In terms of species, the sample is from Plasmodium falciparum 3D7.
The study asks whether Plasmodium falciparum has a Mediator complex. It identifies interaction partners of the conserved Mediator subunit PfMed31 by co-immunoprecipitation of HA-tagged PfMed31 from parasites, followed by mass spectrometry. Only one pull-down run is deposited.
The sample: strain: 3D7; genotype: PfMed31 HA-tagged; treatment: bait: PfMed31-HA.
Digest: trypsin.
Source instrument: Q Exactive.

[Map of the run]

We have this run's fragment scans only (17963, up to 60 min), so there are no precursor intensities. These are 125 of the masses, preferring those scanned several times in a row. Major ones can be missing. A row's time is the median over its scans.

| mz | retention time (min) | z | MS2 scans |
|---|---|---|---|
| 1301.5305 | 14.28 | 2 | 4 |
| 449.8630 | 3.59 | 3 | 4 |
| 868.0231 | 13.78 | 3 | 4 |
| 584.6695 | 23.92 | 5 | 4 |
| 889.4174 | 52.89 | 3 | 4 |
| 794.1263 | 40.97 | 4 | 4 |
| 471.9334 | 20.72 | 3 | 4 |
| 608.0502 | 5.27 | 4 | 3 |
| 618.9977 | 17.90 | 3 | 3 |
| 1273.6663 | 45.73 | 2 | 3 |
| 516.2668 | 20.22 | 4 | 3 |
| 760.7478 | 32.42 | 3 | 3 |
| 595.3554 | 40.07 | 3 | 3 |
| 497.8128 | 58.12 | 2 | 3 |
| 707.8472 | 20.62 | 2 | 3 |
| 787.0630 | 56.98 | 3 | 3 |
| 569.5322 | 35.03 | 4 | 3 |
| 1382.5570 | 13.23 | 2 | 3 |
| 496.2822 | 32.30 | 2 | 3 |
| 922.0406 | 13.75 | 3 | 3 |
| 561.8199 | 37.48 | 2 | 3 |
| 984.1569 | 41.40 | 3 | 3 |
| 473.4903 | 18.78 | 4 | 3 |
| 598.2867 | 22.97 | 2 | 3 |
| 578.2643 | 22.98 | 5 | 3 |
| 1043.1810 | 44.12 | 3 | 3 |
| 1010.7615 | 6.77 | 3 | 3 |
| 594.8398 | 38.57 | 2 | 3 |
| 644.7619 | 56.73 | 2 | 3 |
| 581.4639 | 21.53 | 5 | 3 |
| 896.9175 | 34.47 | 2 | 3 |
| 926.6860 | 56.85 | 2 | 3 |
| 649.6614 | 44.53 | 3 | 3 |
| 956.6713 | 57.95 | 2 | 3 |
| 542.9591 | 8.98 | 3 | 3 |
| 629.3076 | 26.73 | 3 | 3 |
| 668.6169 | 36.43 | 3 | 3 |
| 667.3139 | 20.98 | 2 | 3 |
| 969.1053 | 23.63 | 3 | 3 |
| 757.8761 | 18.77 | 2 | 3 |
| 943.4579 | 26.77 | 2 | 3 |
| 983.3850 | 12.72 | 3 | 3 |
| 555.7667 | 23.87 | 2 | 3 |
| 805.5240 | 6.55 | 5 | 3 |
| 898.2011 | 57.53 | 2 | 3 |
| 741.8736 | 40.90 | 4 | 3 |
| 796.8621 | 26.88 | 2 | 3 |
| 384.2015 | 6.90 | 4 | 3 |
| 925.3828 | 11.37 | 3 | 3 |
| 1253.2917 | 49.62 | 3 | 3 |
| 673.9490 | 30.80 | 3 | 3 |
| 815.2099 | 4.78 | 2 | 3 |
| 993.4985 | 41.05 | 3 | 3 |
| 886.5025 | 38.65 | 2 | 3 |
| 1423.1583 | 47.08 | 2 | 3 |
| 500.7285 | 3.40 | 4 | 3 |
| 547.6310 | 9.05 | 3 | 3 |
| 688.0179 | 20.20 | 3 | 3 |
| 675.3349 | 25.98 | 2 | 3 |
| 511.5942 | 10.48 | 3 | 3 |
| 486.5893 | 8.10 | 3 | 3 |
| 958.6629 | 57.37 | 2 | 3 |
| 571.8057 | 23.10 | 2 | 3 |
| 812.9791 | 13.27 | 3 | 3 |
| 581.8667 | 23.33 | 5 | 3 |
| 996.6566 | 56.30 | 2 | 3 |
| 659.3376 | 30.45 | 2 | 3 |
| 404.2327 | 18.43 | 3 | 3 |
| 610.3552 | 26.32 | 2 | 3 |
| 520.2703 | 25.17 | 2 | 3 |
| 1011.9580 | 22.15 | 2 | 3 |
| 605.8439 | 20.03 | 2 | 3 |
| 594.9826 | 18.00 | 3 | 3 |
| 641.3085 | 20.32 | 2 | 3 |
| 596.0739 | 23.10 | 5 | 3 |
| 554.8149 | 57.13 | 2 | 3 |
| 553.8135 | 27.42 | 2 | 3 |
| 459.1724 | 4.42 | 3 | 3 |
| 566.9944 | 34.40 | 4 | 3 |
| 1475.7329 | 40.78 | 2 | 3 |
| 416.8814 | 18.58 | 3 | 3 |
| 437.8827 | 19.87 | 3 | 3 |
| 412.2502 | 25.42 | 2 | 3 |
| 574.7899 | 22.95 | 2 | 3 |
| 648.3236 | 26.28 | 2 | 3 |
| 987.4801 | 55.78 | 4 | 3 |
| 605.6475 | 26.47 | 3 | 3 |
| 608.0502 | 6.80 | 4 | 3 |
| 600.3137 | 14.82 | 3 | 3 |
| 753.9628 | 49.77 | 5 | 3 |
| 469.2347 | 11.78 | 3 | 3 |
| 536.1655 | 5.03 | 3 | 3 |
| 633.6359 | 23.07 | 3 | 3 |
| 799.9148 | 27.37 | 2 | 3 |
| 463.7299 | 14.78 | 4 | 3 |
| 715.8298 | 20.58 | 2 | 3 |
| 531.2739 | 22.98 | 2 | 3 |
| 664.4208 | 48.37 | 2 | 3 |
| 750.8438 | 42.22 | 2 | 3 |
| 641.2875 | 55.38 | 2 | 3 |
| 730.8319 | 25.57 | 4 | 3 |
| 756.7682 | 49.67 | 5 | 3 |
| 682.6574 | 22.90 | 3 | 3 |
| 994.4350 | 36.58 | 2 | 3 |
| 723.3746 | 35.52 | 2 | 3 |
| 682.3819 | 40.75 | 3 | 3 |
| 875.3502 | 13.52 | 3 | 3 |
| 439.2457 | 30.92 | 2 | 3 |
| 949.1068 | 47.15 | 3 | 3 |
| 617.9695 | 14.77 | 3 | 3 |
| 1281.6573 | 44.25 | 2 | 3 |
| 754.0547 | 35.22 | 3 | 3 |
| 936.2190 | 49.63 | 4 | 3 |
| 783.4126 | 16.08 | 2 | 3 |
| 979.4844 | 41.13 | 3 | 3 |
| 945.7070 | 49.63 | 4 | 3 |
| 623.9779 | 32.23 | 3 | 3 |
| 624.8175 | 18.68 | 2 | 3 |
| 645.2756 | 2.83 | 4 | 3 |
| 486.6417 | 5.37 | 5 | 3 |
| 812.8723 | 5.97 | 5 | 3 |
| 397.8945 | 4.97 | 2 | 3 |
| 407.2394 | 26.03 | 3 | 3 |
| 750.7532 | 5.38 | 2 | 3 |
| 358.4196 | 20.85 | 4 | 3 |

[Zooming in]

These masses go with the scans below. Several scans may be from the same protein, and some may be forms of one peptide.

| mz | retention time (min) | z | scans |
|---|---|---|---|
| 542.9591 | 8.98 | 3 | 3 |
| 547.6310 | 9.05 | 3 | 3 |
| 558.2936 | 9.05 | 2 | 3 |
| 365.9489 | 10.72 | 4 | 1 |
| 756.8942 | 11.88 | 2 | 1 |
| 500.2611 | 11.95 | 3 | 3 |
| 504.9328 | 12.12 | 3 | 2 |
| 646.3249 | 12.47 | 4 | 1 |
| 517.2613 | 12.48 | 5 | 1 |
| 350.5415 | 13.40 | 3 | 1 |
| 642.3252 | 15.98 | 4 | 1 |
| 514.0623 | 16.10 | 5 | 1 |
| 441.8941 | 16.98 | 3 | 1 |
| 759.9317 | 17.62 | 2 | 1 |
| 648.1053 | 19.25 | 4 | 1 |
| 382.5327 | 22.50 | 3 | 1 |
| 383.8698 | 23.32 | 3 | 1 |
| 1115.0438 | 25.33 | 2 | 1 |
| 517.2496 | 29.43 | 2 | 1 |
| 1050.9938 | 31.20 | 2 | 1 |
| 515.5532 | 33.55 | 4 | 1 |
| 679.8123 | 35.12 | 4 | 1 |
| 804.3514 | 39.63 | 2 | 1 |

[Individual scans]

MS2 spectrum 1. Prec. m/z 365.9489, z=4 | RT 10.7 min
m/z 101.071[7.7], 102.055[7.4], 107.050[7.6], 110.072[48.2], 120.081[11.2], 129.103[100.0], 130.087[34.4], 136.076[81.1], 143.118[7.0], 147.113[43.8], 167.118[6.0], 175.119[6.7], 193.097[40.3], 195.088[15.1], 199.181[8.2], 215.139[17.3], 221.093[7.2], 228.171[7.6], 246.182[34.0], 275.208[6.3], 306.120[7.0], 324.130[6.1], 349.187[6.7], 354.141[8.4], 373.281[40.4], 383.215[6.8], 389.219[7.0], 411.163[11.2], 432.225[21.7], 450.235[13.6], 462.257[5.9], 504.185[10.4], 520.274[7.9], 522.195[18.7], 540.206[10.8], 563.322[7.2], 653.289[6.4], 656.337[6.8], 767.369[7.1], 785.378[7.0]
Top candidate: KGYTLIEGHTDVK
Certainty: near certain, 99%
What each peak is: imm. E = 102.055 | imm. H = 110.072 | y1-H2O = 129.103 | y1-NH3 = 130.087 | imm. Y = 136.076 | y1 = 147.113 | int. GY-CO = 193.097 | int. GH = 195.088 | int. TL = 215.139 | int. GY = 221.093 | y2-H2O = 228.171 | y2 = 246.182 | int. EGH-H2O = 306.120 | int. EGH = 324.130 | b3 = 349.187 | int. HTD = 354.141 | int. GHTD = 411.163 | b4-H2O = 432.225 | b4 = 450.235 | y4 = 462.257 | b5 = 563.322 | y6 = 656.337 | y7-H2O = 767.369 | y7 = 785.378

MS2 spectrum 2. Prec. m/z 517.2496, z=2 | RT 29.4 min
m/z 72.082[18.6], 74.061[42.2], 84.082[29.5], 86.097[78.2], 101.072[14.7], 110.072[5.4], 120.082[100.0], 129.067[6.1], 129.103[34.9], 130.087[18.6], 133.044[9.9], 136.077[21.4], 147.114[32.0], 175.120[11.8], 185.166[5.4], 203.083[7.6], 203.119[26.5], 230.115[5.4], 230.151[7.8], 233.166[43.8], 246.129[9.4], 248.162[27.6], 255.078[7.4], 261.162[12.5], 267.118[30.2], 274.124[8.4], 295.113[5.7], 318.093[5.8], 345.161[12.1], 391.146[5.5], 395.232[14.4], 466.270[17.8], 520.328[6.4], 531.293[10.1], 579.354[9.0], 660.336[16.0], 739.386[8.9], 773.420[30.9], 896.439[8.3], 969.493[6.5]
Top candidate: M(ox)FC(cam)IAFTK
Certainty: very likely, 90%
What each peak is: imm. T = 74.061 | imm. K-NH3 = 84.082 | imm. L/I = 86.097 | imm. F = 120.082 | y1-H2O = 129.103 | y1-NH3 = 130.087 | imm. C(cam) = 133.044 | y1 = 147.114 | y2-H2O = 230.151 | int. C(cam)I-CO = 246.129 | y2 = 248.162 | a2 = 267.118 | int. C(cam)I = 274.124 | b2 = 295.113 | int. C(cam)IA = 345.161 | b3-CH4SO = 391.146 | y3 = 395.232 | y4 = 466.270 | y5 = 579.354 | y6 = 739.386

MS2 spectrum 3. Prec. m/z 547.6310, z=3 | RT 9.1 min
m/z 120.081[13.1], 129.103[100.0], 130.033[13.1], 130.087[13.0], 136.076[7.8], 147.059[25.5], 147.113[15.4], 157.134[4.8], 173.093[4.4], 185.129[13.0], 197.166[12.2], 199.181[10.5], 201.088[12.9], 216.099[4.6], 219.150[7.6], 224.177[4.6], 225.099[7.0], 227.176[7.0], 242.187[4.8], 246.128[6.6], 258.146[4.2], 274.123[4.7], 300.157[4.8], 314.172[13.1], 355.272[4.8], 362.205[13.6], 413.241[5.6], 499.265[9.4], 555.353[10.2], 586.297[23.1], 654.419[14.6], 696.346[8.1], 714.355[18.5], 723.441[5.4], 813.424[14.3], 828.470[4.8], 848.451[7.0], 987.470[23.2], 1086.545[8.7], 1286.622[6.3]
Top candidate: KLIAEVC(pam)VQSHSQK
Certainty: very likely, 90%
What each peak is: y1-H2O = 129.103 | y1-NH3 = 130.087 | y1 = 147.113 | int. IA-CO = 157.134 | y3-NH3++ = 173.093 | int. IA = 185.129 | int. LI-CO = 199.181 | int. AE = 201.088 | int. QS = 216.099 | b2-H2O = 224.177 | int. SH = 225.099 | int. LI = 227.176 | b2 = 242.187 | int. VC(pam)-CO = 246.128 | y2-NH3 = 258.146 | int. VC(pam) = 274.123 | int. AEV = 300.157 | int. IAE = 314.172 | b3 = 355.272 | y3 = 362.205 | int. IAEV = 413.241 | y4 = 499.265 | b5 = 555.353 | y5 = 586.297 | b6 = 654.419 | y6-H2O = 696.346 | y6 = 714.355 | y7 = 813.424 | b7 = 828.470 | y8 = 987.470 | y9 = 1086.545 | y11 = 1286.622

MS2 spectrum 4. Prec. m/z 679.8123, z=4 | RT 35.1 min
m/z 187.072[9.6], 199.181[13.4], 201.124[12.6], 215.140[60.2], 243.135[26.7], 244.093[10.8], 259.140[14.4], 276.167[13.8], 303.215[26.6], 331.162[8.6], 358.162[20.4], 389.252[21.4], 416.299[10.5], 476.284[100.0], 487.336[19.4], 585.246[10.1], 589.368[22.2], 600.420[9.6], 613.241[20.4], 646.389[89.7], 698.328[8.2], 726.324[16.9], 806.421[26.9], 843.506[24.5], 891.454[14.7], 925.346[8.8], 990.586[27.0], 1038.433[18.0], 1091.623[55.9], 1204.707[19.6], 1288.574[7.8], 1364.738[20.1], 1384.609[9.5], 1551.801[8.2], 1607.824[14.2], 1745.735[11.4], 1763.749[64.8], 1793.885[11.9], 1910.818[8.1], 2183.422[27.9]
Top candidate: LSC(cam)DHIINRDC(cam)YTDFC(cam)GLSITR
Certainty: near certain, 99%
What each peak is: b2 = 201.124 | int. IT = 215.140 | y2-NH3 = 259.140 | y2 = 276.167 | y3 = 389.252 | y4 = 476.284 | a5 = 585.246 | y5 = 589.368 | b5 = 613.241 | y6 = 646.389 | a6 = 698.328 | b6 = 726.324 | y7 = 806.421 | b11 = 1384.609 | b14-H2O = 1745.735 | b14 = 1763.749 | b15 = 1910.818

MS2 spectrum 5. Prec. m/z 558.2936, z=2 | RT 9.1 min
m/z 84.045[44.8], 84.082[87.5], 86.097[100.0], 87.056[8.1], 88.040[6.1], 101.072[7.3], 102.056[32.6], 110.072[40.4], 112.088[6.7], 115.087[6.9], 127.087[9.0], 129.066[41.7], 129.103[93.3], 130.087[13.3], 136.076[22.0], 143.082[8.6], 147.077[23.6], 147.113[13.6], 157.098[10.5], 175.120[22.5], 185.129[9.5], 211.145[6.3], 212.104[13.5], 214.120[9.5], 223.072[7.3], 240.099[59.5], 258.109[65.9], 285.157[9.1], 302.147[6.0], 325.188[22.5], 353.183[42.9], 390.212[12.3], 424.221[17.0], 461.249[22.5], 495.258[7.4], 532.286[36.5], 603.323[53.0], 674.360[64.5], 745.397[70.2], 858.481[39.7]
Top candidate: EQIAAAAAASGR
Certainty: near certain, 99%
What each peak is: imm. E-H2O = 84.045 | imm. L/I = 86.097 | imm. Q = 101.072 | a1 = 102.056 | imm. R-NH3 = 112.088 | int. AA-CO = 115.087 | int. AA = 143.082 | y1 = 175.120 | int. IA = 185.129 | int. AAA = 214.120 | b2-H2O = 240.099 | b2 = 258.109 | int. AAAA = 285.157 | y3-NH3 = 302.147 | b3-H2O = 353.183 | y4 = 390.212 | b4-H2O = 424.221 | y5 = 461.249 | b5-H2O = 495.258 | y6 = 532.286 | y7 = 603.323 | y8 = 674.360 | y9 = 745.397 | y10 = 858.481

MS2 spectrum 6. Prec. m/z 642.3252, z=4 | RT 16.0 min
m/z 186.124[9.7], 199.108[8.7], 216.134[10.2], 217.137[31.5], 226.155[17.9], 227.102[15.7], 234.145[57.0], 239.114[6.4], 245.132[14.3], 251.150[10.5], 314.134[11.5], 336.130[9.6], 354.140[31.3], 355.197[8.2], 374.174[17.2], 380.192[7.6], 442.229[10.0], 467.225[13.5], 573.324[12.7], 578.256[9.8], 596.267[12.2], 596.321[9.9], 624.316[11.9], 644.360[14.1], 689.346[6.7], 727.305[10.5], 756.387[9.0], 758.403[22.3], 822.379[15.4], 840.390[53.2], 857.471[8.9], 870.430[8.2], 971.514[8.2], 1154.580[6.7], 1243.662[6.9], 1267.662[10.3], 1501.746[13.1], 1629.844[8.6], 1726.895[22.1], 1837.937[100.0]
Top candidate: LMELHTDPKEESGKNVNALPESK
Certainty: near certain, 99%
What each peak is: int. GK = 186.124 | int. PE-CO = 199.108 | y2-H2O = 216.134 | a2 = 217.137 | int. PK = 226.155 | int. PE = 227.102 | y2 = 234.145 | int. HT = 239.114 | b2 = 245.132 | int. LH = 251.150 | int. TDP = 314.134 | int. HTD-H2O = 336.130 | int. HTD = 354.140 | int. PKE = 355.197 | b3 = 374.174 | int. ELH = 380.192 | y4-H2O = 442.229 | int. LHTD = 467.225 | y5 = 573.324 | a5 = 596.321 | b5 = 624.316 | y6 = 644.360 | y7 = 758.403 | b7-H2O = 822.379 | b7 = 840.390 | y8 = 857.471 | y9 = 971.514 | y12 = 1243.662 | y14 = 1501.746 | y15 = 1629.844 | y16 = 1726.895

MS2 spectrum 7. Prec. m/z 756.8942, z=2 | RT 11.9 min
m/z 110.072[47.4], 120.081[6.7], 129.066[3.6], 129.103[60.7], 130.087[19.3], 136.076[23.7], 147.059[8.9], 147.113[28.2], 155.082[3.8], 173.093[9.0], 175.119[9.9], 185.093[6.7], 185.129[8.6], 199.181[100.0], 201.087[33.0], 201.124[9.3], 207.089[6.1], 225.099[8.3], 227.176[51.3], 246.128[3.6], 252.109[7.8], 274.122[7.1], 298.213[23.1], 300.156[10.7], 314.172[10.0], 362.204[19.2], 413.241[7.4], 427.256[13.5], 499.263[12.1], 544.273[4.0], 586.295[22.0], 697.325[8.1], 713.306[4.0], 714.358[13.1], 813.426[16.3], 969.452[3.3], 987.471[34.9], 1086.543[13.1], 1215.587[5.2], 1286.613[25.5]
Relative to scan 3, this peptide measures about 128.10 Da lighter. Recurring here: that scan's y3, y4, y5, y6, y7, y8, y9 and y11. Shifted by that mass: scan 3's b3 to 227.176 (b2 here), b5 to 427.256 (b4 here).
Top candidate: LIAEVC(pam)VQSHSQK
Certainty: very likely, 90%
What each peak is: imm. H = 110.072 | y1-H2O = 129.103 | y1-NH3 = 130.087 | y1 = 147.113 | int. AE-CO = 173.093 | int. IA = 185.129 | a2 = 199.181 | int. AE = 201.087 | int. SH-H2O = 207.089 | int. SH = 225.099 | b2 = 227.176 | int. VC(pam)-CO = 246.128 | int. VC(pam) = 274.122 | b3 = 298.213 | int. AEV = 300.156 | int. IAE = 314.172 | y3 = 362.204 | int. IAEV = 413.241 | b4 = 427.256 | y4 = 499.263 | y5 = 586.295 | y6-NH3 = 697.325 | y6 = 714.358 | y7 = 813.426 | y8-H2O = 969.452 | y8 = 987.471 | y9 = 1086.543 | y10 = 1215.587 | y11 = 1286.613

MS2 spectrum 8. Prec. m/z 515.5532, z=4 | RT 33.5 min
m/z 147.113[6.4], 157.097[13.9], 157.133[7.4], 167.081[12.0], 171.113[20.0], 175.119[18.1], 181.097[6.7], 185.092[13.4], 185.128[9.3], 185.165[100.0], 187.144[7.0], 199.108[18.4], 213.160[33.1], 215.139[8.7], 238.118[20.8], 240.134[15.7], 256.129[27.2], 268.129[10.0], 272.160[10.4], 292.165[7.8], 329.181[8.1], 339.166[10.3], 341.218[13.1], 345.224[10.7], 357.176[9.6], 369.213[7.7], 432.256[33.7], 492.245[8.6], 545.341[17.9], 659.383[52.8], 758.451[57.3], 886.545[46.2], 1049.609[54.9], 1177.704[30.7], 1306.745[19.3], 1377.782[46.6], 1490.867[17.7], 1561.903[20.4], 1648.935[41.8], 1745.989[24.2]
Top candidate: VITPSAIAEKYKVNLSVAR
Certainty: near certain, 99%
What each peak is: int. PS-CO = 157.097 | int. AI-CO = 157.133 | int. PS-H2O = 167.081 | int. VA = 171.113 | y1 = 175.119 | int. TP-H2O = 181.097 | int. PS = 185.092 | int. AI = 185.128 | a2 = 185.165 | int. IT-CO = 187.144 | int. TP = 199.108 | b2 = 213.160 | int. IT = 215.139 | int. PSA-H2O = 238.118 | int. PSA = 256.129 | int. SAI = 272.160 | int. KY = 292.165 | int. AEK = 329.181 | y3 = 345.224 | int. TPSA = 357.176 | int. PSAI = 369.213 | y4 = 432.256 | int. AEKY = 492.245 | y5 = 545.341 | y6 = 659.383 | y7 = 758.451 | y8 = 886.545 | y9 = 1049.609 | y10 = 1177.704 | y11 = 1306.745 | y12 = 1377.782 | y13 = 1490.867 | y14 = 1561.903 | y15 = 1648.935 | y16 = 1745.989

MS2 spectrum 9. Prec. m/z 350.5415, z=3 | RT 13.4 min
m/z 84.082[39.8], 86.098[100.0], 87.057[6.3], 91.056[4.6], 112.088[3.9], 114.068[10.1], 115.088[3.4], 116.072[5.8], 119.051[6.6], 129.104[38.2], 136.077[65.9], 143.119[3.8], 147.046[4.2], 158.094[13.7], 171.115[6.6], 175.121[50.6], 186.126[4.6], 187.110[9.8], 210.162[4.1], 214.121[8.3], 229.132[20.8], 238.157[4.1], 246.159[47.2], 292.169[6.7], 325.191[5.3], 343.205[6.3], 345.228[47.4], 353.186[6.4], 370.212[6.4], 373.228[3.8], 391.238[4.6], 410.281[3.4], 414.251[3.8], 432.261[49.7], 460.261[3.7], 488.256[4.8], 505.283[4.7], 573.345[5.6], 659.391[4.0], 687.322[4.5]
Compared with scan 8, this peptide measures about 1009.58 Da lighter. Recurring here: that scan's y1, y3, y4 and y6.
Top candidate: YKVNLSVAR
Certainty: near certain, 98%
What each peak is: imm. K-NH3 = 84.082 | imm. L/I = 86.098 | imm. N = 87.057 | imm. R-NH3 = 112.088 | imm. Y = 136.077 | int. VA-CO = 143.119 | y1-NH3 = 158.094 | int. VA = 171.115 | y1 = 175.121 | int. VN-CO = 186.126 | int. SV = 187.110 | int. VN = 214.121 | y2-NH3 = 229.132 | y2 = 246.159 | b2 = 292.169 | y3 = 345.228 | b3-H2O = 373.228 | b3 = 391.238 | y4-H2O = 414.251 | y4 = 432.261 | b4-NH3 = 488.256 | b4 = 505.283 | y6 = 659.391

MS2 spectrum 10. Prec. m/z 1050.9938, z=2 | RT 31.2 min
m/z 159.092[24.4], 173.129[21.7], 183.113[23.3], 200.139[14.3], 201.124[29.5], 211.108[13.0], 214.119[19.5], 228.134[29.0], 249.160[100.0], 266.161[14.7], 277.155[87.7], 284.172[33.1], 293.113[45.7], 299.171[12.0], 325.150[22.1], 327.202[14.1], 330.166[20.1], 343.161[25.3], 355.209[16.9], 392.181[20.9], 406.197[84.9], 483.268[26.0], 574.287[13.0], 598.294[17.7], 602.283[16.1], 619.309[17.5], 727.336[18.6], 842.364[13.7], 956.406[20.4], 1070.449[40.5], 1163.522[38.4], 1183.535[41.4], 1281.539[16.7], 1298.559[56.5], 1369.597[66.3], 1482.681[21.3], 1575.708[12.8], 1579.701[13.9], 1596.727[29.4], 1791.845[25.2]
Top candidate: IYEVNLADLNNDEDQAHK
Certainty: near certain, 99%
What each peak is: int. NL-CO = 200.139 | int. VN = 214.119 | int. NL = 228.134 | a2 = 249.160 | y2-H2O = 266.161 | b2 = 277.155 | y2 = 284.172 | int. YE = 293.113 | int. NLA = 299.171 | int. EVN-H2O = 325.150 | int. VNL = 327.202 | int. EVN = 343.161 | y3 = 355.209 | int. YEV = 392.181 | b3 = 406.197 | y4 = 483.268 | y5 = 598.294 | b5-NH3 = 602.283 | b5 = 619.309 | y6 = 727.336 | y7 = 842.364 | y8 = 956.406 | y9 = 1070.449 | y10 = 1183.535 | y11-NH3 = 1281.539 | y11 = 1298.559 | y12 = 1369.597 | y13 = 1482.681 | y14-NH3 = 1579.701 | y14 = 1596.727

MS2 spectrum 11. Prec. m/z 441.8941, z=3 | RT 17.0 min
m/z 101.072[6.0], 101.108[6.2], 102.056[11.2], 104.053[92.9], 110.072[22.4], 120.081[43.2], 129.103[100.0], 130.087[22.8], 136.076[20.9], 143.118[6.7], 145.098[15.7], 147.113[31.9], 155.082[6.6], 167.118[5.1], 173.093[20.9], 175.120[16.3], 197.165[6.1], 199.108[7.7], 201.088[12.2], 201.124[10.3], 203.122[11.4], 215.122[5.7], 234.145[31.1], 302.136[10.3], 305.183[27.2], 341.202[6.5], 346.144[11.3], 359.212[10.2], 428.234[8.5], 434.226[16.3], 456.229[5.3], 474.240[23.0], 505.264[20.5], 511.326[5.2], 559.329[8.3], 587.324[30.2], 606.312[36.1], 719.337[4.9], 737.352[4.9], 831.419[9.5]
Top candidate: KMVDIMTAEASK
Certainty: near certain, 99%
What each peak is: a1 = 101.108 | imm. E = 102.056 | imm. M = 104.053 | y1-H2O = 129.103 | y1-NH3 = 130.087 | int. TA-CO = 145.098 | y1 = 147.113 | int. TA-H2O = 155.082 | int. TA = 173.093 | int. AE = 201.088 | y2 = 234.145 | int. TAE = 302.136 | y3 = 305.183 | b3-H2O = 341.202 | int. MVD = 346.144 | b3 = 359.212 | y4 = 434.226 | b4-H2O = 456.229 | b4 = 474.240 | y5 = 505.264 | a5 = 559.329 | b5 = 587.324 | y6 = 606.312 | y7-H2O = 719.337 | y7 = 737.352

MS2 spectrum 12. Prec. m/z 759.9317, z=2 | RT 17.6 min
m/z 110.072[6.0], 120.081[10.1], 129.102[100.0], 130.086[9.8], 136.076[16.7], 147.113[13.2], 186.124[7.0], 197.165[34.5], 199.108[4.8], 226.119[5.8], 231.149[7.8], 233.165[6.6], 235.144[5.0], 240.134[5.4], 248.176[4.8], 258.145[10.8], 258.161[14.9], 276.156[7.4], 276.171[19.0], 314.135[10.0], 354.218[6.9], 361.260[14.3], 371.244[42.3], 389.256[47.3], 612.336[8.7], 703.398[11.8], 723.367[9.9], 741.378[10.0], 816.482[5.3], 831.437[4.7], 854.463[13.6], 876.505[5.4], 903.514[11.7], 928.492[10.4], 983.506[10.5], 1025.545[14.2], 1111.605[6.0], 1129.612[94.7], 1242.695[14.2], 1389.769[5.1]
Top candidate: KFIPESIGKEIEK as its M+1 isotope
Certainty: near certain, 99%
What each peak is: imm. F = 120.081 | y1-H2O = 129.102 | y1-NH3 = 130.086 | y1 = 147.113 | int. GK = 186.124 | a2 = 248.176 | y2-H2O = 258.145 | b2-H2O = 258.161 | y2 = 276.156 | b2 = 276.171 | int. PES = 314.135 | a3 = 361.260 | b3-H2O = 371.244 | b3 = 389.256 | int. PESIGK = 612.336 | y6 = 703.398 | y7 = 816.482 | y8 = 903.514 | b10-H2O = 1111.605 | y12 = 1389.769

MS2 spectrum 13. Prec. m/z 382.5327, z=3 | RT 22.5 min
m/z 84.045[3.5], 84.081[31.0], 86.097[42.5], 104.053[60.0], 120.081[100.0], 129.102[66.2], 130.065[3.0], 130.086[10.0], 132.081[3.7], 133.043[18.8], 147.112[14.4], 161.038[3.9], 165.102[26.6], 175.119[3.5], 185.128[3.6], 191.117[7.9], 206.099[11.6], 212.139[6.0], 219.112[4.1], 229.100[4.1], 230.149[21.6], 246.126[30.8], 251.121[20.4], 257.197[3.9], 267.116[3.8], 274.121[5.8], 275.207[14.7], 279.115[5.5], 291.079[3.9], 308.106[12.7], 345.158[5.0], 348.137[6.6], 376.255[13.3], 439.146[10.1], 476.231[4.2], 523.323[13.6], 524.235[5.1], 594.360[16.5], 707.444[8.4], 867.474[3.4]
Top candidate: MFC(cam)IAFTKK
Certainty: near certain, 99%
What each peak is: imm. K-NH3 = 84.081 | imm. L/I = 86.097 | imm. M = 104.053 | imm. F = 120.081 | y1-H2O = 129.102 | y1-NH3 = 130.086 | imm. C(cam) = 133.043 | y1 = 147.112 | int. IA = 185.128 | int. AF-CO = 191.117 | int. TK-H2O = 212.139 | int. AF = 219.112 | int. TK = 230.149 | int. C(cam)I-CO = 246.126 | a2 = 251.121 | y2-H2O = 257.197 | int. C(cam)I = 274.121 | y2 = 275.207 | b2 = 279.115 | int. FC(cam) = 308.106 | int. C(cam)IA = 345.158 | y3 = 376.255 | b3 = 439.146 | y4 = 523.323 | y5 = 594.360 | y6 = 707.444 | y7 = 867.474

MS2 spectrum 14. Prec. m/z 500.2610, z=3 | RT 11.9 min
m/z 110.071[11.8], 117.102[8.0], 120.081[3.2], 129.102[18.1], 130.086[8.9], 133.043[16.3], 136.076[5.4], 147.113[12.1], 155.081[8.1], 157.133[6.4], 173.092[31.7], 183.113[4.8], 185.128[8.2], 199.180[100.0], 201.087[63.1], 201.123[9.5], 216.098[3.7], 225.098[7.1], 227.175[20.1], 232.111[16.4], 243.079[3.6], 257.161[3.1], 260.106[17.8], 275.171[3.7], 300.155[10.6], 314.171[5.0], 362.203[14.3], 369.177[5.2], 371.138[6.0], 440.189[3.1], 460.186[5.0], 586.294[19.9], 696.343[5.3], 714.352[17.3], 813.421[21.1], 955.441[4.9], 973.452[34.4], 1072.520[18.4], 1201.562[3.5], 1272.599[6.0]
Compared with scan 7, this peptide measures about 14.01 Da lighter. Recurring here: scan 7's b2, y1, y3, y5, y6 and y7. Moved by the same mass: scan 7's y8 to 973.452, y9 to 1072.520, y10 to 1201.562, y11 to 1272.599.
Top candidate: LIAEVC(cam)VQSHSQK
Certainty: near certain, 99%
What each peak is: imm. H = 110.071 | y1-H2O = 129.102 | y1-NH3 = 130.086 | imm. C(cam) = 133.043 | y1 = 147.113 | int. IA-CO = 157.133 | y3-NH3++ = 173.092 | int. IA = 185.128 | a2 = 199.180 | int. AE = 201.087 | int. QS = 216.098 | int. SH = 225.098 | b2 = 227.175 | int. VC(cam)-CO = 232.111 | y2-H2O = 257.161 | int. VC(cam) = 260.106 | y2 = 275.171 | int. AEV = 300.155 | int. IAE = 314.171 | y3 = 362.203 | int. QSHS = 440.189 | int. AEVC(cam) = 460.186 | y5 = 586.294 | y6-H2O = 696.343 | y6 = 714.352 | y7 = 813.421 | y8-H2O = 955.441 | y8 = 973.452 | y9 = 1072.520 | y10 = 1201.562 | y11 = 1272.599

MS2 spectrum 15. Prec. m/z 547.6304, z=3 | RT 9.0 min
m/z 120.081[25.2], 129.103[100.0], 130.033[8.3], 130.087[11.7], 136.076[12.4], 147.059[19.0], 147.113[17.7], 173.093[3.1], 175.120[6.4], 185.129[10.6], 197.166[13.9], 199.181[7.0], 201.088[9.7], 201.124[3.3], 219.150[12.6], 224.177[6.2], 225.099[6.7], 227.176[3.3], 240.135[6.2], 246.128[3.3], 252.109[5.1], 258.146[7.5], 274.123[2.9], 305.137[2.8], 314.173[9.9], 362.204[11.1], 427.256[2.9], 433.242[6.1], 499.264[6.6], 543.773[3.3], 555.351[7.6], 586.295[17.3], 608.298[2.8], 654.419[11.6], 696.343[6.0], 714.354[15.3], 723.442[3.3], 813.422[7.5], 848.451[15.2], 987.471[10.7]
The same precursor as scan 3 and at about the same time. The peaks in common include scan 3's b6, y1, y3, y4, y5, y6, y7 and y8.
Top candidate: KLIAEVC(pam)VQSHSQK
Certainty: very likely, 90%
What each peak is: y1-H2O = 129.103 | y1-NH3 = 130.087 | y1 = 147.113 | y3-NH3++ = 173.093 | b2-H2O = 224.177 | y2-NH3 = 258.146 | int. IAE = 314.173 | y3 = 362.204 | int. LIAE = 427.256 | y4 = 499.264 | y9++ = 543.773 | b5 = 555.351 | y5 = 586.295 | y10++ = 608.298 | b6 = 654.419 | y6-H2O = 696.343 | y6 = 714.354 | y7 = 813.422 | y8 = 987.471

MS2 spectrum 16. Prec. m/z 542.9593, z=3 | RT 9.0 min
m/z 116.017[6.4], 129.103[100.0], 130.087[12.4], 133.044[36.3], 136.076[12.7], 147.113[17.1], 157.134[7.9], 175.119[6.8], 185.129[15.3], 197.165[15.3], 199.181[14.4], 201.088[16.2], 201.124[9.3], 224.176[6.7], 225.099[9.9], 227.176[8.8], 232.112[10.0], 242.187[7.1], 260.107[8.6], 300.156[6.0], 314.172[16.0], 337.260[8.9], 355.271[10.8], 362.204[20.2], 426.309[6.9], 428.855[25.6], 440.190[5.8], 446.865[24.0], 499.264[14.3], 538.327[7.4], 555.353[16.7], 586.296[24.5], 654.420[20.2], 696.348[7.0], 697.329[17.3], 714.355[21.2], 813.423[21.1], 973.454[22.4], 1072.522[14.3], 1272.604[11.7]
Relative to scan 15, the neutral mass is about 14.01 Da lighter. The peaks in common include that scan's b5, b6, y1, y3, y4, y5, y6 and y7. Shifted by that mass: scan 15's y8 to 973.454.
Top candidate: KLIAEVC(cam)VQSHSQK
Certainty: near certain, 99%
What each peak is: y1-H2O = 129.103 | y1-NH3 = 130.087 | imm. C(cam) = 133.044 | y1 = 147.113 | int. IA-CO = 157.134 | int. IA = 185.129 | int. LI-CO = 199.181 | int. AE = 201.088 | b2-H2O = 224.176 | int. SH = 225.099 | int. LI = 227.176 | int. VC(cam)-CO = 232.112 | b2 = 242.187 | int. VC(cam) = 260.107 | int. AEV = 300.156 | int. IAE = 314.172 | b3-H2O = 337.260 | b3 = 355.271 | y3 = 362.204 | b4 = 426.309 | int. QSHS = 440.190 | y4 = 499.264 | b5-NH3 = 538.327 | b5 = 555.353 | y5 = 586.296 | b6 = 654.420 | y6-H2O = 696.348 | y6-NH3 = 697.329 | y6 = 714.355 | y7 = 813.423 | y8 = 973.454 | y9 = 1072.522 | y11 = 1272.604

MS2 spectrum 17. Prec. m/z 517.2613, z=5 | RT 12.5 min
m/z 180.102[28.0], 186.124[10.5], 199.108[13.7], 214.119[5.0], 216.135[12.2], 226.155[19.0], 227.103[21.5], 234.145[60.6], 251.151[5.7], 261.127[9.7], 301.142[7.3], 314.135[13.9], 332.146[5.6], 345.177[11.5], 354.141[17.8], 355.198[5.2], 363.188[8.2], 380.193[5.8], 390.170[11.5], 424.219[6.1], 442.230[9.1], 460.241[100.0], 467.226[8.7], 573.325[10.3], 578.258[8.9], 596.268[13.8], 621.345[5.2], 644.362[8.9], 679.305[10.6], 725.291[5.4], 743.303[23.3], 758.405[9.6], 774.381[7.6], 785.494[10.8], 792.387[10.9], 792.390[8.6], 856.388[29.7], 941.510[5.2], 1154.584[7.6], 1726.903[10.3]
Compared with scan 6, the neutral mass is about 16.00 Da heavier. The peaks in common include that scan's y2, y5, y6, y7 and y16. Shifted by that mass: that scan's b2 to 261.127, b3 to 390.170, b7 to 856.388.
Top candidate: LM(ox)ELHTDPKEESGKNVNALPESK
Certainty: very likely, 90%
What each peak is: int. GK = 186.124 | int. PE-CO = 199.108 | int. NV = 214.119 | y2-H2O = 216.135 | int. PK = 226.155 | int. PE = 227.103 | y2 = 234.145 | int. LH = 251.151 | b2 = 261.127 | int. TDP = 314.135 | y3-H2O = 345.177 | int. HTD = 354.141 | int. PKE = 355.198 | y3 = 363.188 | int. ELH = 380.193 | b3 = 390.170 | y4-H2O = 442.230 | y4 = 460.241 | int. LHTD = 467.226 | y5 = 573.325 | y6 = 644.362 | y7 = 758.405 | b7-CH4SO = 792.390 | b7 = 856.388 | y16 = 1726.903

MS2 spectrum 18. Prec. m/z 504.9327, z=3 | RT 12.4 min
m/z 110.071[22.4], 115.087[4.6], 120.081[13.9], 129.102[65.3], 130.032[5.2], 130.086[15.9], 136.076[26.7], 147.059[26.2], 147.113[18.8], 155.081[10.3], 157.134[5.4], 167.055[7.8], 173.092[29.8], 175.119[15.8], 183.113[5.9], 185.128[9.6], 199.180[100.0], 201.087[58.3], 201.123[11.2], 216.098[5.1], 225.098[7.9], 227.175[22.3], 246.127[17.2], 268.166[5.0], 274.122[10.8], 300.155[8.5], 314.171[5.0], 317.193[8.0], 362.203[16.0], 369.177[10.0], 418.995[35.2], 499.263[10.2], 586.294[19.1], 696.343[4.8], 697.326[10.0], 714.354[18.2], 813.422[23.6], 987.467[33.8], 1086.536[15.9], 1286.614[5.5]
The same neutral mass as scan 7, in a different charge state. The peaks in common include scan 7's y3, y4, y5, y6, y7, y8, y9 and y11.
Top candidate: LIAEVC(pam)VQSHSQK
Certainty: very likely, 90%
What each peak is: imm. H = 110.071 | y1-H2O = 129.102 | y1-NH3 = 130.086 | y1 = 147.113 | int. IA-CO = 157.134 | y3-NH3++ = 173.092 | int. IA = 185.128 | a2 = 199.180 | int. AE = 201.087 | int. QS = 216.098 | int. SH = 225.098 | b2 = 227.175 | int. VC(pam)-CO = 246.127 | int. VC(pam) = 274.122 | int. AEV = 300.155 | int. IAE = 314.171 | y3 = 362.203 | y4 = 499.263 | y5 = 586.294 | y6-H2O = 696.343 | y6-NH3 = 697.326 | y6 = 714.354 | y7 = 813.422 | y8 = 987.467 | y9 = 1086.536 | y11 = 1286.614

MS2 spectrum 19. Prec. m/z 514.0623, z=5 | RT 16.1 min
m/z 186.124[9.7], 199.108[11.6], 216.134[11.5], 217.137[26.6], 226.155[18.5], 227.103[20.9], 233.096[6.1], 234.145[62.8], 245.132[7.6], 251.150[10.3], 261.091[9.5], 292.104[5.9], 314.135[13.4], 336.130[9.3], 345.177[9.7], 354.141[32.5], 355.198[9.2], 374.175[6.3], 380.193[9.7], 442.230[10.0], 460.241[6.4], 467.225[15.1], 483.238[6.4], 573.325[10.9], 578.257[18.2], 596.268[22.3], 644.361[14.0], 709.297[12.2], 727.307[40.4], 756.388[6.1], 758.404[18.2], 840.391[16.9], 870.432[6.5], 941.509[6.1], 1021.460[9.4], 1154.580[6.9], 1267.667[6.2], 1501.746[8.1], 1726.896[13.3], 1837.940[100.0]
Same neutral mass as scan 6, in a different charge state and at about the same time. The peaks in common include scan 6's b3, b7, y2, y5, y6, y7, y14 and y16.
Top candidate: LMELHTDPKEESGKNVNALPESK
Certainty: very likely, 90%
What each peak is: y2-H2O = 216.134 | a2 = 217.137 | y2 = 234.145 | b2 = 245.132 | int. TDP = 314.135 | int. HTD-H2O = 336.130 | y3-H2O = 345.177 | int. HTD = 354.141 | int. PKE = 355.198 | b3 = 374.175 | int. ELH = 380.193 | y4-H2O = 442.230 | y4 = 460.241 | int. LHTD = 467.225 | y5 = 573.325 | y6 = 644.361 | y7 = 758.404 | b7 = 840.391 | y14 = 1501.746 | y16 = 1726.896

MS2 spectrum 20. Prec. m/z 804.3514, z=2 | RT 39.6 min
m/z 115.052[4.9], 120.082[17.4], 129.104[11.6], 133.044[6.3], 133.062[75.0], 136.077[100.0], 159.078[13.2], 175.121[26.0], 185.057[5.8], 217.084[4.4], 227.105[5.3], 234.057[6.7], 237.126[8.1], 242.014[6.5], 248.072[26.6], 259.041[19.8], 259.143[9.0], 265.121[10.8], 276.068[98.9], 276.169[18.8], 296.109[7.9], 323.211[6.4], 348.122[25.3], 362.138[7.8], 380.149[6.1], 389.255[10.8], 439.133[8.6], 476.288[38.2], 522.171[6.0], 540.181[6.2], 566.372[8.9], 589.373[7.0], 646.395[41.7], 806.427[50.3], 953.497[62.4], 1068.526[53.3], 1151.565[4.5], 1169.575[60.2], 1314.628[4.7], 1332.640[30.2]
Relative to scan 4, this peptide measures about 1108.53 Da lighter. Recurring here: scan 4's y2, y3, y4, y5, y6 and y7.
Top candidate: DC(cam)YTDFC(cam)GLSITR
Certainty: very likely, 90%
What each peak is: imm. F = 120.082 | imm. C(cam) = 133.044 | imm. Y = 136.077 | y1 = 175.121 | int. TD = 217.084 | int. YT-CO = 237.126 | a2 = 248.072 | y2-NH3 = 259.143 | int. YT = 265.121 | b2 = 276.068 | y2 = 276.169 | int. YTD-H2O = 362.138 | int. YTD = 380.149 | y3 = 389.255 | b3 = 439.133 | y4 = 476.288 | b4-H2O = 522.171 | b4 = 540.181 | y5 = 589.373 | y6 = 646.395 | y7 = 806.427 | y8 = 953.497 | y9 = 1068.526 | y10-H2O = 1151.565 | y10 = 1169.575 | y11-H2O = 1314.628 | y11 = 1332.640

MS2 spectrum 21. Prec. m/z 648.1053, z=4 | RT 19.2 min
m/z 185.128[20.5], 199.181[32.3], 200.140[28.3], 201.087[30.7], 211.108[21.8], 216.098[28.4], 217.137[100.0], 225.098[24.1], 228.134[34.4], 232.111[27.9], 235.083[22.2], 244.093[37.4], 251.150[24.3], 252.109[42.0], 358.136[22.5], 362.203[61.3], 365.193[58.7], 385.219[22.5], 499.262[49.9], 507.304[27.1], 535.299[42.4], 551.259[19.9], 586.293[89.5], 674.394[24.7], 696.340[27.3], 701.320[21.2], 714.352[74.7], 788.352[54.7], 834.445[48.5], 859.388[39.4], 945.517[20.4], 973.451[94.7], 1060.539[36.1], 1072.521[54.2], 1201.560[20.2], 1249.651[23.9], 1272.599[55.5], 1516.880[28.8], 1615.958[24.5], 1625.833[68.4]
Top candidate: AVINHLADKKLIAEVC(cam)VQSHSQK as its M+1 isotope
Certainty: very likely, 90%
What each peak is: int. LA = 185.128 | int. IN-CO = 200.140 | int. AE = 201.087 | int. QS = 216.098 | int. SH = 225.098 | int. IN = 228.134 | int. HL = 251.150 | int. NH = 252.109 | y3 = 362.203 | int. INH = 365.193 | y4 = 499.262 | a5 = 507.304 | b5 = 535.299 | y5 = 586.293 | y6-H2O = 696.340 | y6 = 714.352 | b8 = 834.445 | b9-NH3 = 945.517 | y8 = 973.451 | y9 = 1072.521 | y10 = 1201.560 | y11 = 1272.599 | b14 = 1516.880 | b15 = 1615.958

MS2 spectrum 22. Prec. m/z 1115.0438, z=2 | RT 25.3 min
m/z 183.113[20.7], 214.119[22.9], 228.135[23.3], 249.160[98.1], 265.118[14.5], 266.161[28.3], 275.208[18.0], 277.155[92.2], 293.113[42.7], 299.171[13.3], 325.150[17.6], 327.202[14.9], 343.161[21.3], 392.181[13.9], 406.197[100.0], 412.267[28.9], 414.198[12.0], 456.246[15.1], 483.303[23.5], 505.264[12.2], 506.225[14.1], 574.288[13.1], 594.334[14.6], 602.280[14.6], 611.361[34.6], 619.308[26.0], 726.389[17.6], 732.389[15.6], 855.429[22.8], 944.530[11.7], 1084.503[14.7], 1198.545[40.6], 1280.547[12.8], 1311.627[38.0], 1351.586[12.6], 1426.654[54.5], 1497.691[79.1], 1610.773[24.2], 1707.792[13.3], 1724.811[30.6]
Compared with scan 10, the neutral mass is about 128.10 Da heavier. Shared peaks include that scan's b2, b3 and b5. Moved by the same mass: scan 10's y2 to 412.267 (y3 here), y3 to 483.303 (y4 here), y4 to 611.361 (y5 here), y5 to 726.389 (y6 here), y6 to 855.429 (y7 here).
Top candidate: IYEVNLADLNNDEDQAHKK
Certainty: near certain, 99%
What each peak is: int. VN = 214.119 | int. NL = 228.135 | a2 = 249.160 | int. YE-CO = 265.118 | int. HK = 266.161 | y2 = 275.208 | b2 = 277.155 | int. YE = 293.113 | int. NLA = 299.171 | int. EVN-H2O = 325.150 | int. VNL = 327.202 | int. EVN = 343.161 | int. YEV = 392.181 | b3 = 406.197 | y3 = 412.267 | int. NLAD = 414.198 | int. EVNL = 456.246 | y4 = 483.303 | b4 = 505.264 | int. YEVN = 506.225 | y5-NH3 = 594.334 | b5-NH3 = 602.280 | y5 = 611.361 | b5 = 619.308 | y6 = 726.389 | b6 = 732.389 | y7 = 855.429 | y9 = 1084.503 | y10 = 1198.545 | y11 = 1311.627 | y12 = 1426.654 | y13 = 1497.691 | y14 = 1610.773 | y15-NH3 = 1707.792 | y15 = 1724.811

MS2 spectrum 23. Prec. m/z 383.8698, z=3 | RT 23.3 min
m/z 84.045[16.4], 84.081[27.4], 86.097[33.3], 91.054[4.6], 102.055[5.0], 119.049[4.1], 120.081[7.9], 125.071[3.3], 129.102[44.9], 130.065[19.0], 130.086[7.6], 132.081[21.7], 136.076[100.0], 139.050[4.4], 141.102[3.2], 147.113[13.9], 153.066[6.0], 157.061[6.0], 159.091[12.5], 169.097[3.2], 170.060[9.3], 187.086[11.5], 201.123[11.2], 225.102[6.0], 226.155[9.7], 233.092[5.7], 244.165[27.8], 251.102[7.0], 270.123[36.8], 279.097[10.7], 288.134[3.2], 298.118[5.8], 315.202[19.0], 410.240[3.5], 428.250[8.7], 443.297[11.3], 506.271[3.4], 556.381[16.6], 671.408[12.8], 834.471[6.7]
Top candidate: EWYDLKAPK
Certainty: near certain, 99%
What each peak is: imm. E-H2O = 84.045 | imm. K-NH3 = 84.081 | imm. L/I = 86.097 | a1 = 102.055 | y1-H2O = 129.102 | y1-NH3 = 130.086 | imm. Y = 136.076 | int. AP-CO = 141.102 | y1 = 147.113 | imm. W = 159.091 | int. AP = 169.097 | y2-H2O = 226.155 | y2 = 244.165 | int. YD-CO = 251.102 | int. YD = 279.097 | a2 = 288.134 | b2-H2O = 298.118 | y3 = 315.202 | int. DLKA = 428.250 | y4 = 443.297 | y5 = 556.381 | y6 = 671.408 | y7 = 834.471

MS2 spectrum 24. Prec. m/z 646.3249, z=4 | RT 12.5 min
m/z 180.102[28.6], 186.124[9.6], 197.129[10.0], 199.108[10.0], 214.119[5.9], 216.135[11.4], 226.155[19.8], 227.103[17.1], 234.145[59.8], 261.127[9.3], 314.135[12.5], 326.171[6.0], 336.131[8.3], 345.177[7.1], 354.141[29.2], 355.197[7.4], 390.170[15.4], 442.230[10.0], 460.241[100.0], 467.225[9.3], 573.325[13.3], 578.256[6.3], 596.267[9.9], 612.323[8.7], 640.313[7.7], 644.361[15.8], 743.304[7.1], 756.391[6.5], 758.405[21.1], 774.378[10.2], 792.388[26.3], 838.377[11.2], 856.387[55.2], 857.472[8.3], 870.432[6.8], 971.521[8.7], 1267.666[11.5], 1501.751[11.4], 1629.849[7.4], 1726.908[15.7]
The same neutral mass as scan 17, at another charge and at about the same time. Recurring here: scan 17's b3, b7, y2, y4, y5, y6, y7 and y16.
Top candidate: LM(ox)ELHTDPKEESGKNVNALPESK
Certainty: near certain, 99%
What each peak is: int. GK = 186.124 | b2-CH4SO = 197.129 | int. PE-CO = 199.108 | int. NV = 214.119 | y2-H2O = 216.135 | int. PK = 226.155 | int. PE = 227.103 | y2 = 234.145 | b2 = 261.127 | int. TDP = 314.135 | b3-CH4SO = 326.171 | int. HTD-H2O = 336.131 | y3-H2O = 345.177 | int. HTD = 354.141 | int. PKE = 355.197 | b3 = 390.170 | y4-H2O = 442.230 | y4 = 460.241 | int. LHTD = 467.225 | y5 = 573.325 | b5 = 640.313 | y6 = 644.361 | y7 = 758.405 | b7-CH4SO = 792.388 | b7-H2O = 838.377 | b7 = 856.387 | y8 = 857.472 | y9 = 971.521 | y14 = 1501.751 | y15 = 1629.849 | y16 = 1726.908

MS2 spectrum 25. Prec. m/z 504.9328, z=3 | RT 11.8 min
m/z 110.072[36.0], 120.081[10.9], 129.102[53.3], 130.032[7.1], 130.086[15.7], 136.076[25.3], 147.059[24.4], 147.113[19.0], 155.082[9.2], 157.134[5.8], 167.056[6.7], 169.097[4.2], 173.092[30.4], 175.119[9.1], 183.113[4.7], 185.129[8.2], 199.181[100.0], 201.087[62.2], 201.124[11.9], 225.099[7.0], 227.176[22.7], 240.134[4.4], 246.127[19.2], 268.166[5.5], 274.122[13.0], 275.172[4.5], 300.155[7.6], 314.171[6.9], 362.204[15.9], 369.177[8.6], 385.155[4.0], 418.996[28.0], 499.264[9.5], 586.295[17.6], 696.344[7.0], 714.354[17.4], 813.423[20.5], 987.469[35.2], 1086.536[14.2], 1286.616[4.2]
Same precursor as scan 18. Recurring here: that scan's y3, y4, y5, y6, y7, y8, y9 and y11.
Top candidate: LIAEVC(pam)VQSHSQK
Certainty: very likely, 90%
What each peak is: imm. H = 110.072 | y1-H2O = 129.102 | y1-NH3 = 130.086 | y1 = 147.113 | int. IA-CO = 157.134 | y3-NH3++ = 173.092 | int. IA = 185.129 | a2 = 199.181 | int. AE = 201.087 | int. SH = 225.099 | b2 = 227.176 | int. VC(pam)-CO = 246.127 | int. VC(pam) = 274.122 | y2 = 275.172 | int. AEV = 300.155 | int. IAE = 314.171 | y3 = 362.204 | y4 = 499.264 | y5 = 586.295 | y6-H2O = 696.344 | y6 = 714.354 | y7 = 813.423 | y8 = 987.469 | y9 = 1086.536 | y11 = 1286.616

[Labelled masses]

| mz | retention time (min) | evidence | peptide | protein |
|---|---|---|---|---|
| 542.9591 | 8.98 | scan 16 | KLIAEVC(cam)VQSHSQK | 40S ribosomal protein S25 (Q8ILN8) |
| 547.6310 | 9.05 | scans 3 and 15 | KLIAEVC(pam)VQSHSQK | 40S ribosomal protein S25 (Q8ILN8) |
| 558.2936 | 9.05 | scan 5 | EQIAAAAAASGR | 40S ribosomal protein S25 (Q8ILN8) |
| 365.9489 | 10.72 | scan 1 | KGYTLIEGHTDVK | RPS3A |
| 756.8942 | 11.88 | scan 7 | LIAEVC(pam)VQSHSQK | 40S ribosomal protein S25 (Q8ILN8) |
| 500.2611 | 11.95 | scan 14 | LIAEVC(cam)VQSHSQK | 40S ribosomal protein S25 (Q8ILN8) |
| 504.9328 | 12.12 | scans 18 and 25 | LIAEVC(pam)VQSHSQK | 40S ribosomal protein S25 (Q8ILN8) |
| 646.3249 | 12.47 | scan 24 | LM(ox)ELHTDPKEESGKNVNALPESK | RPS3A |
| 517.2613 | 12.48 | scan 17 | LM(ox)ELHTDPKEESGKNVNALPESK | RPS3A |
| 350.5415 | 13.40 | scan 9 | YKVNLSVAR | 40S ribosomal protein S25 (Q8ILN8) |
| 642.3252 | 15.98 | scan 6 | LMELHTDPKEESGKNVNALPESK | RPS3A |
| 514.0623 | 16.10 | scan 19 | LMELHTDPKEESGKNVNALPESK | RPS3A |
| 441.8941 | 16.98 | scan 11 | KMVDIMTAEASK | RPS3A |
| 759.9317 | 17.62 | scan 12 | KFIPESIGKEIEK as its M+1 isotope | RPS3A |
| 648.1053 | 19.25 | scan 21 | AVINHLADKKLIAEVC(cam)VQSHSQK as its M+1 isotope | 40S ribosomal protein S25 (Q8ILN8) |
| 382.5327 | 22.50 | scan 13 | MFC(cam)IAFTKK | RPS3A |
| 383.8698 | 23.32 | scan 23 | EWYDLKAPK | RPS3A |
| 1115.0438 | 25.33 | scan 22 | IYEVNLADLNNDEDQAHKK | RPS3A |
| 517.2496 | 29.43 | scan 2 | M(ox)FC(cam)IAFTK | RPS3A |
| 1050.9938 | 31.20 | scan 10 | IYEVNLADLNNDEDQAHK | RPS3A |
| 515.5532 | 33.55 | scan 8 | VITPSAIAEKYKVNLSVAR | 40S ribosomal protein S25 (Q8ILN8) |
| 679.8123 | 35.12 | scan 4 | LSC(cam)DHIINRDC(cam)YTDFC(cam)GLSITR | RPS3A |
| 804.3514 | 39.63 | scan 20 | DC(cam)YTDFC(cam)GLSITR | RPS3A |

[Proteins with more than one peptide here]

- Scans 1, 2, 4, 6, 10, 11, 12, 13, 17, 19, 20, 22, 23 and 24: 11 peptides of Small ribosomal subunit protein eS1 (RPS3A, O97313). These scans cover residues 28-36, 65-83, 86-107, 116-128, 137-145, 167-178, 187-199 and 228-250 of its 262 residues.
- Scans 3, 5, 7, 8, 9, 14, 15, 16, 18, 21 and 25: 6 peptides of 40S ribosomal protein S25 (PF3D7_1421200, Q8ILN8). These scans cover residues 10-21 and 58-99 of its 105 residues.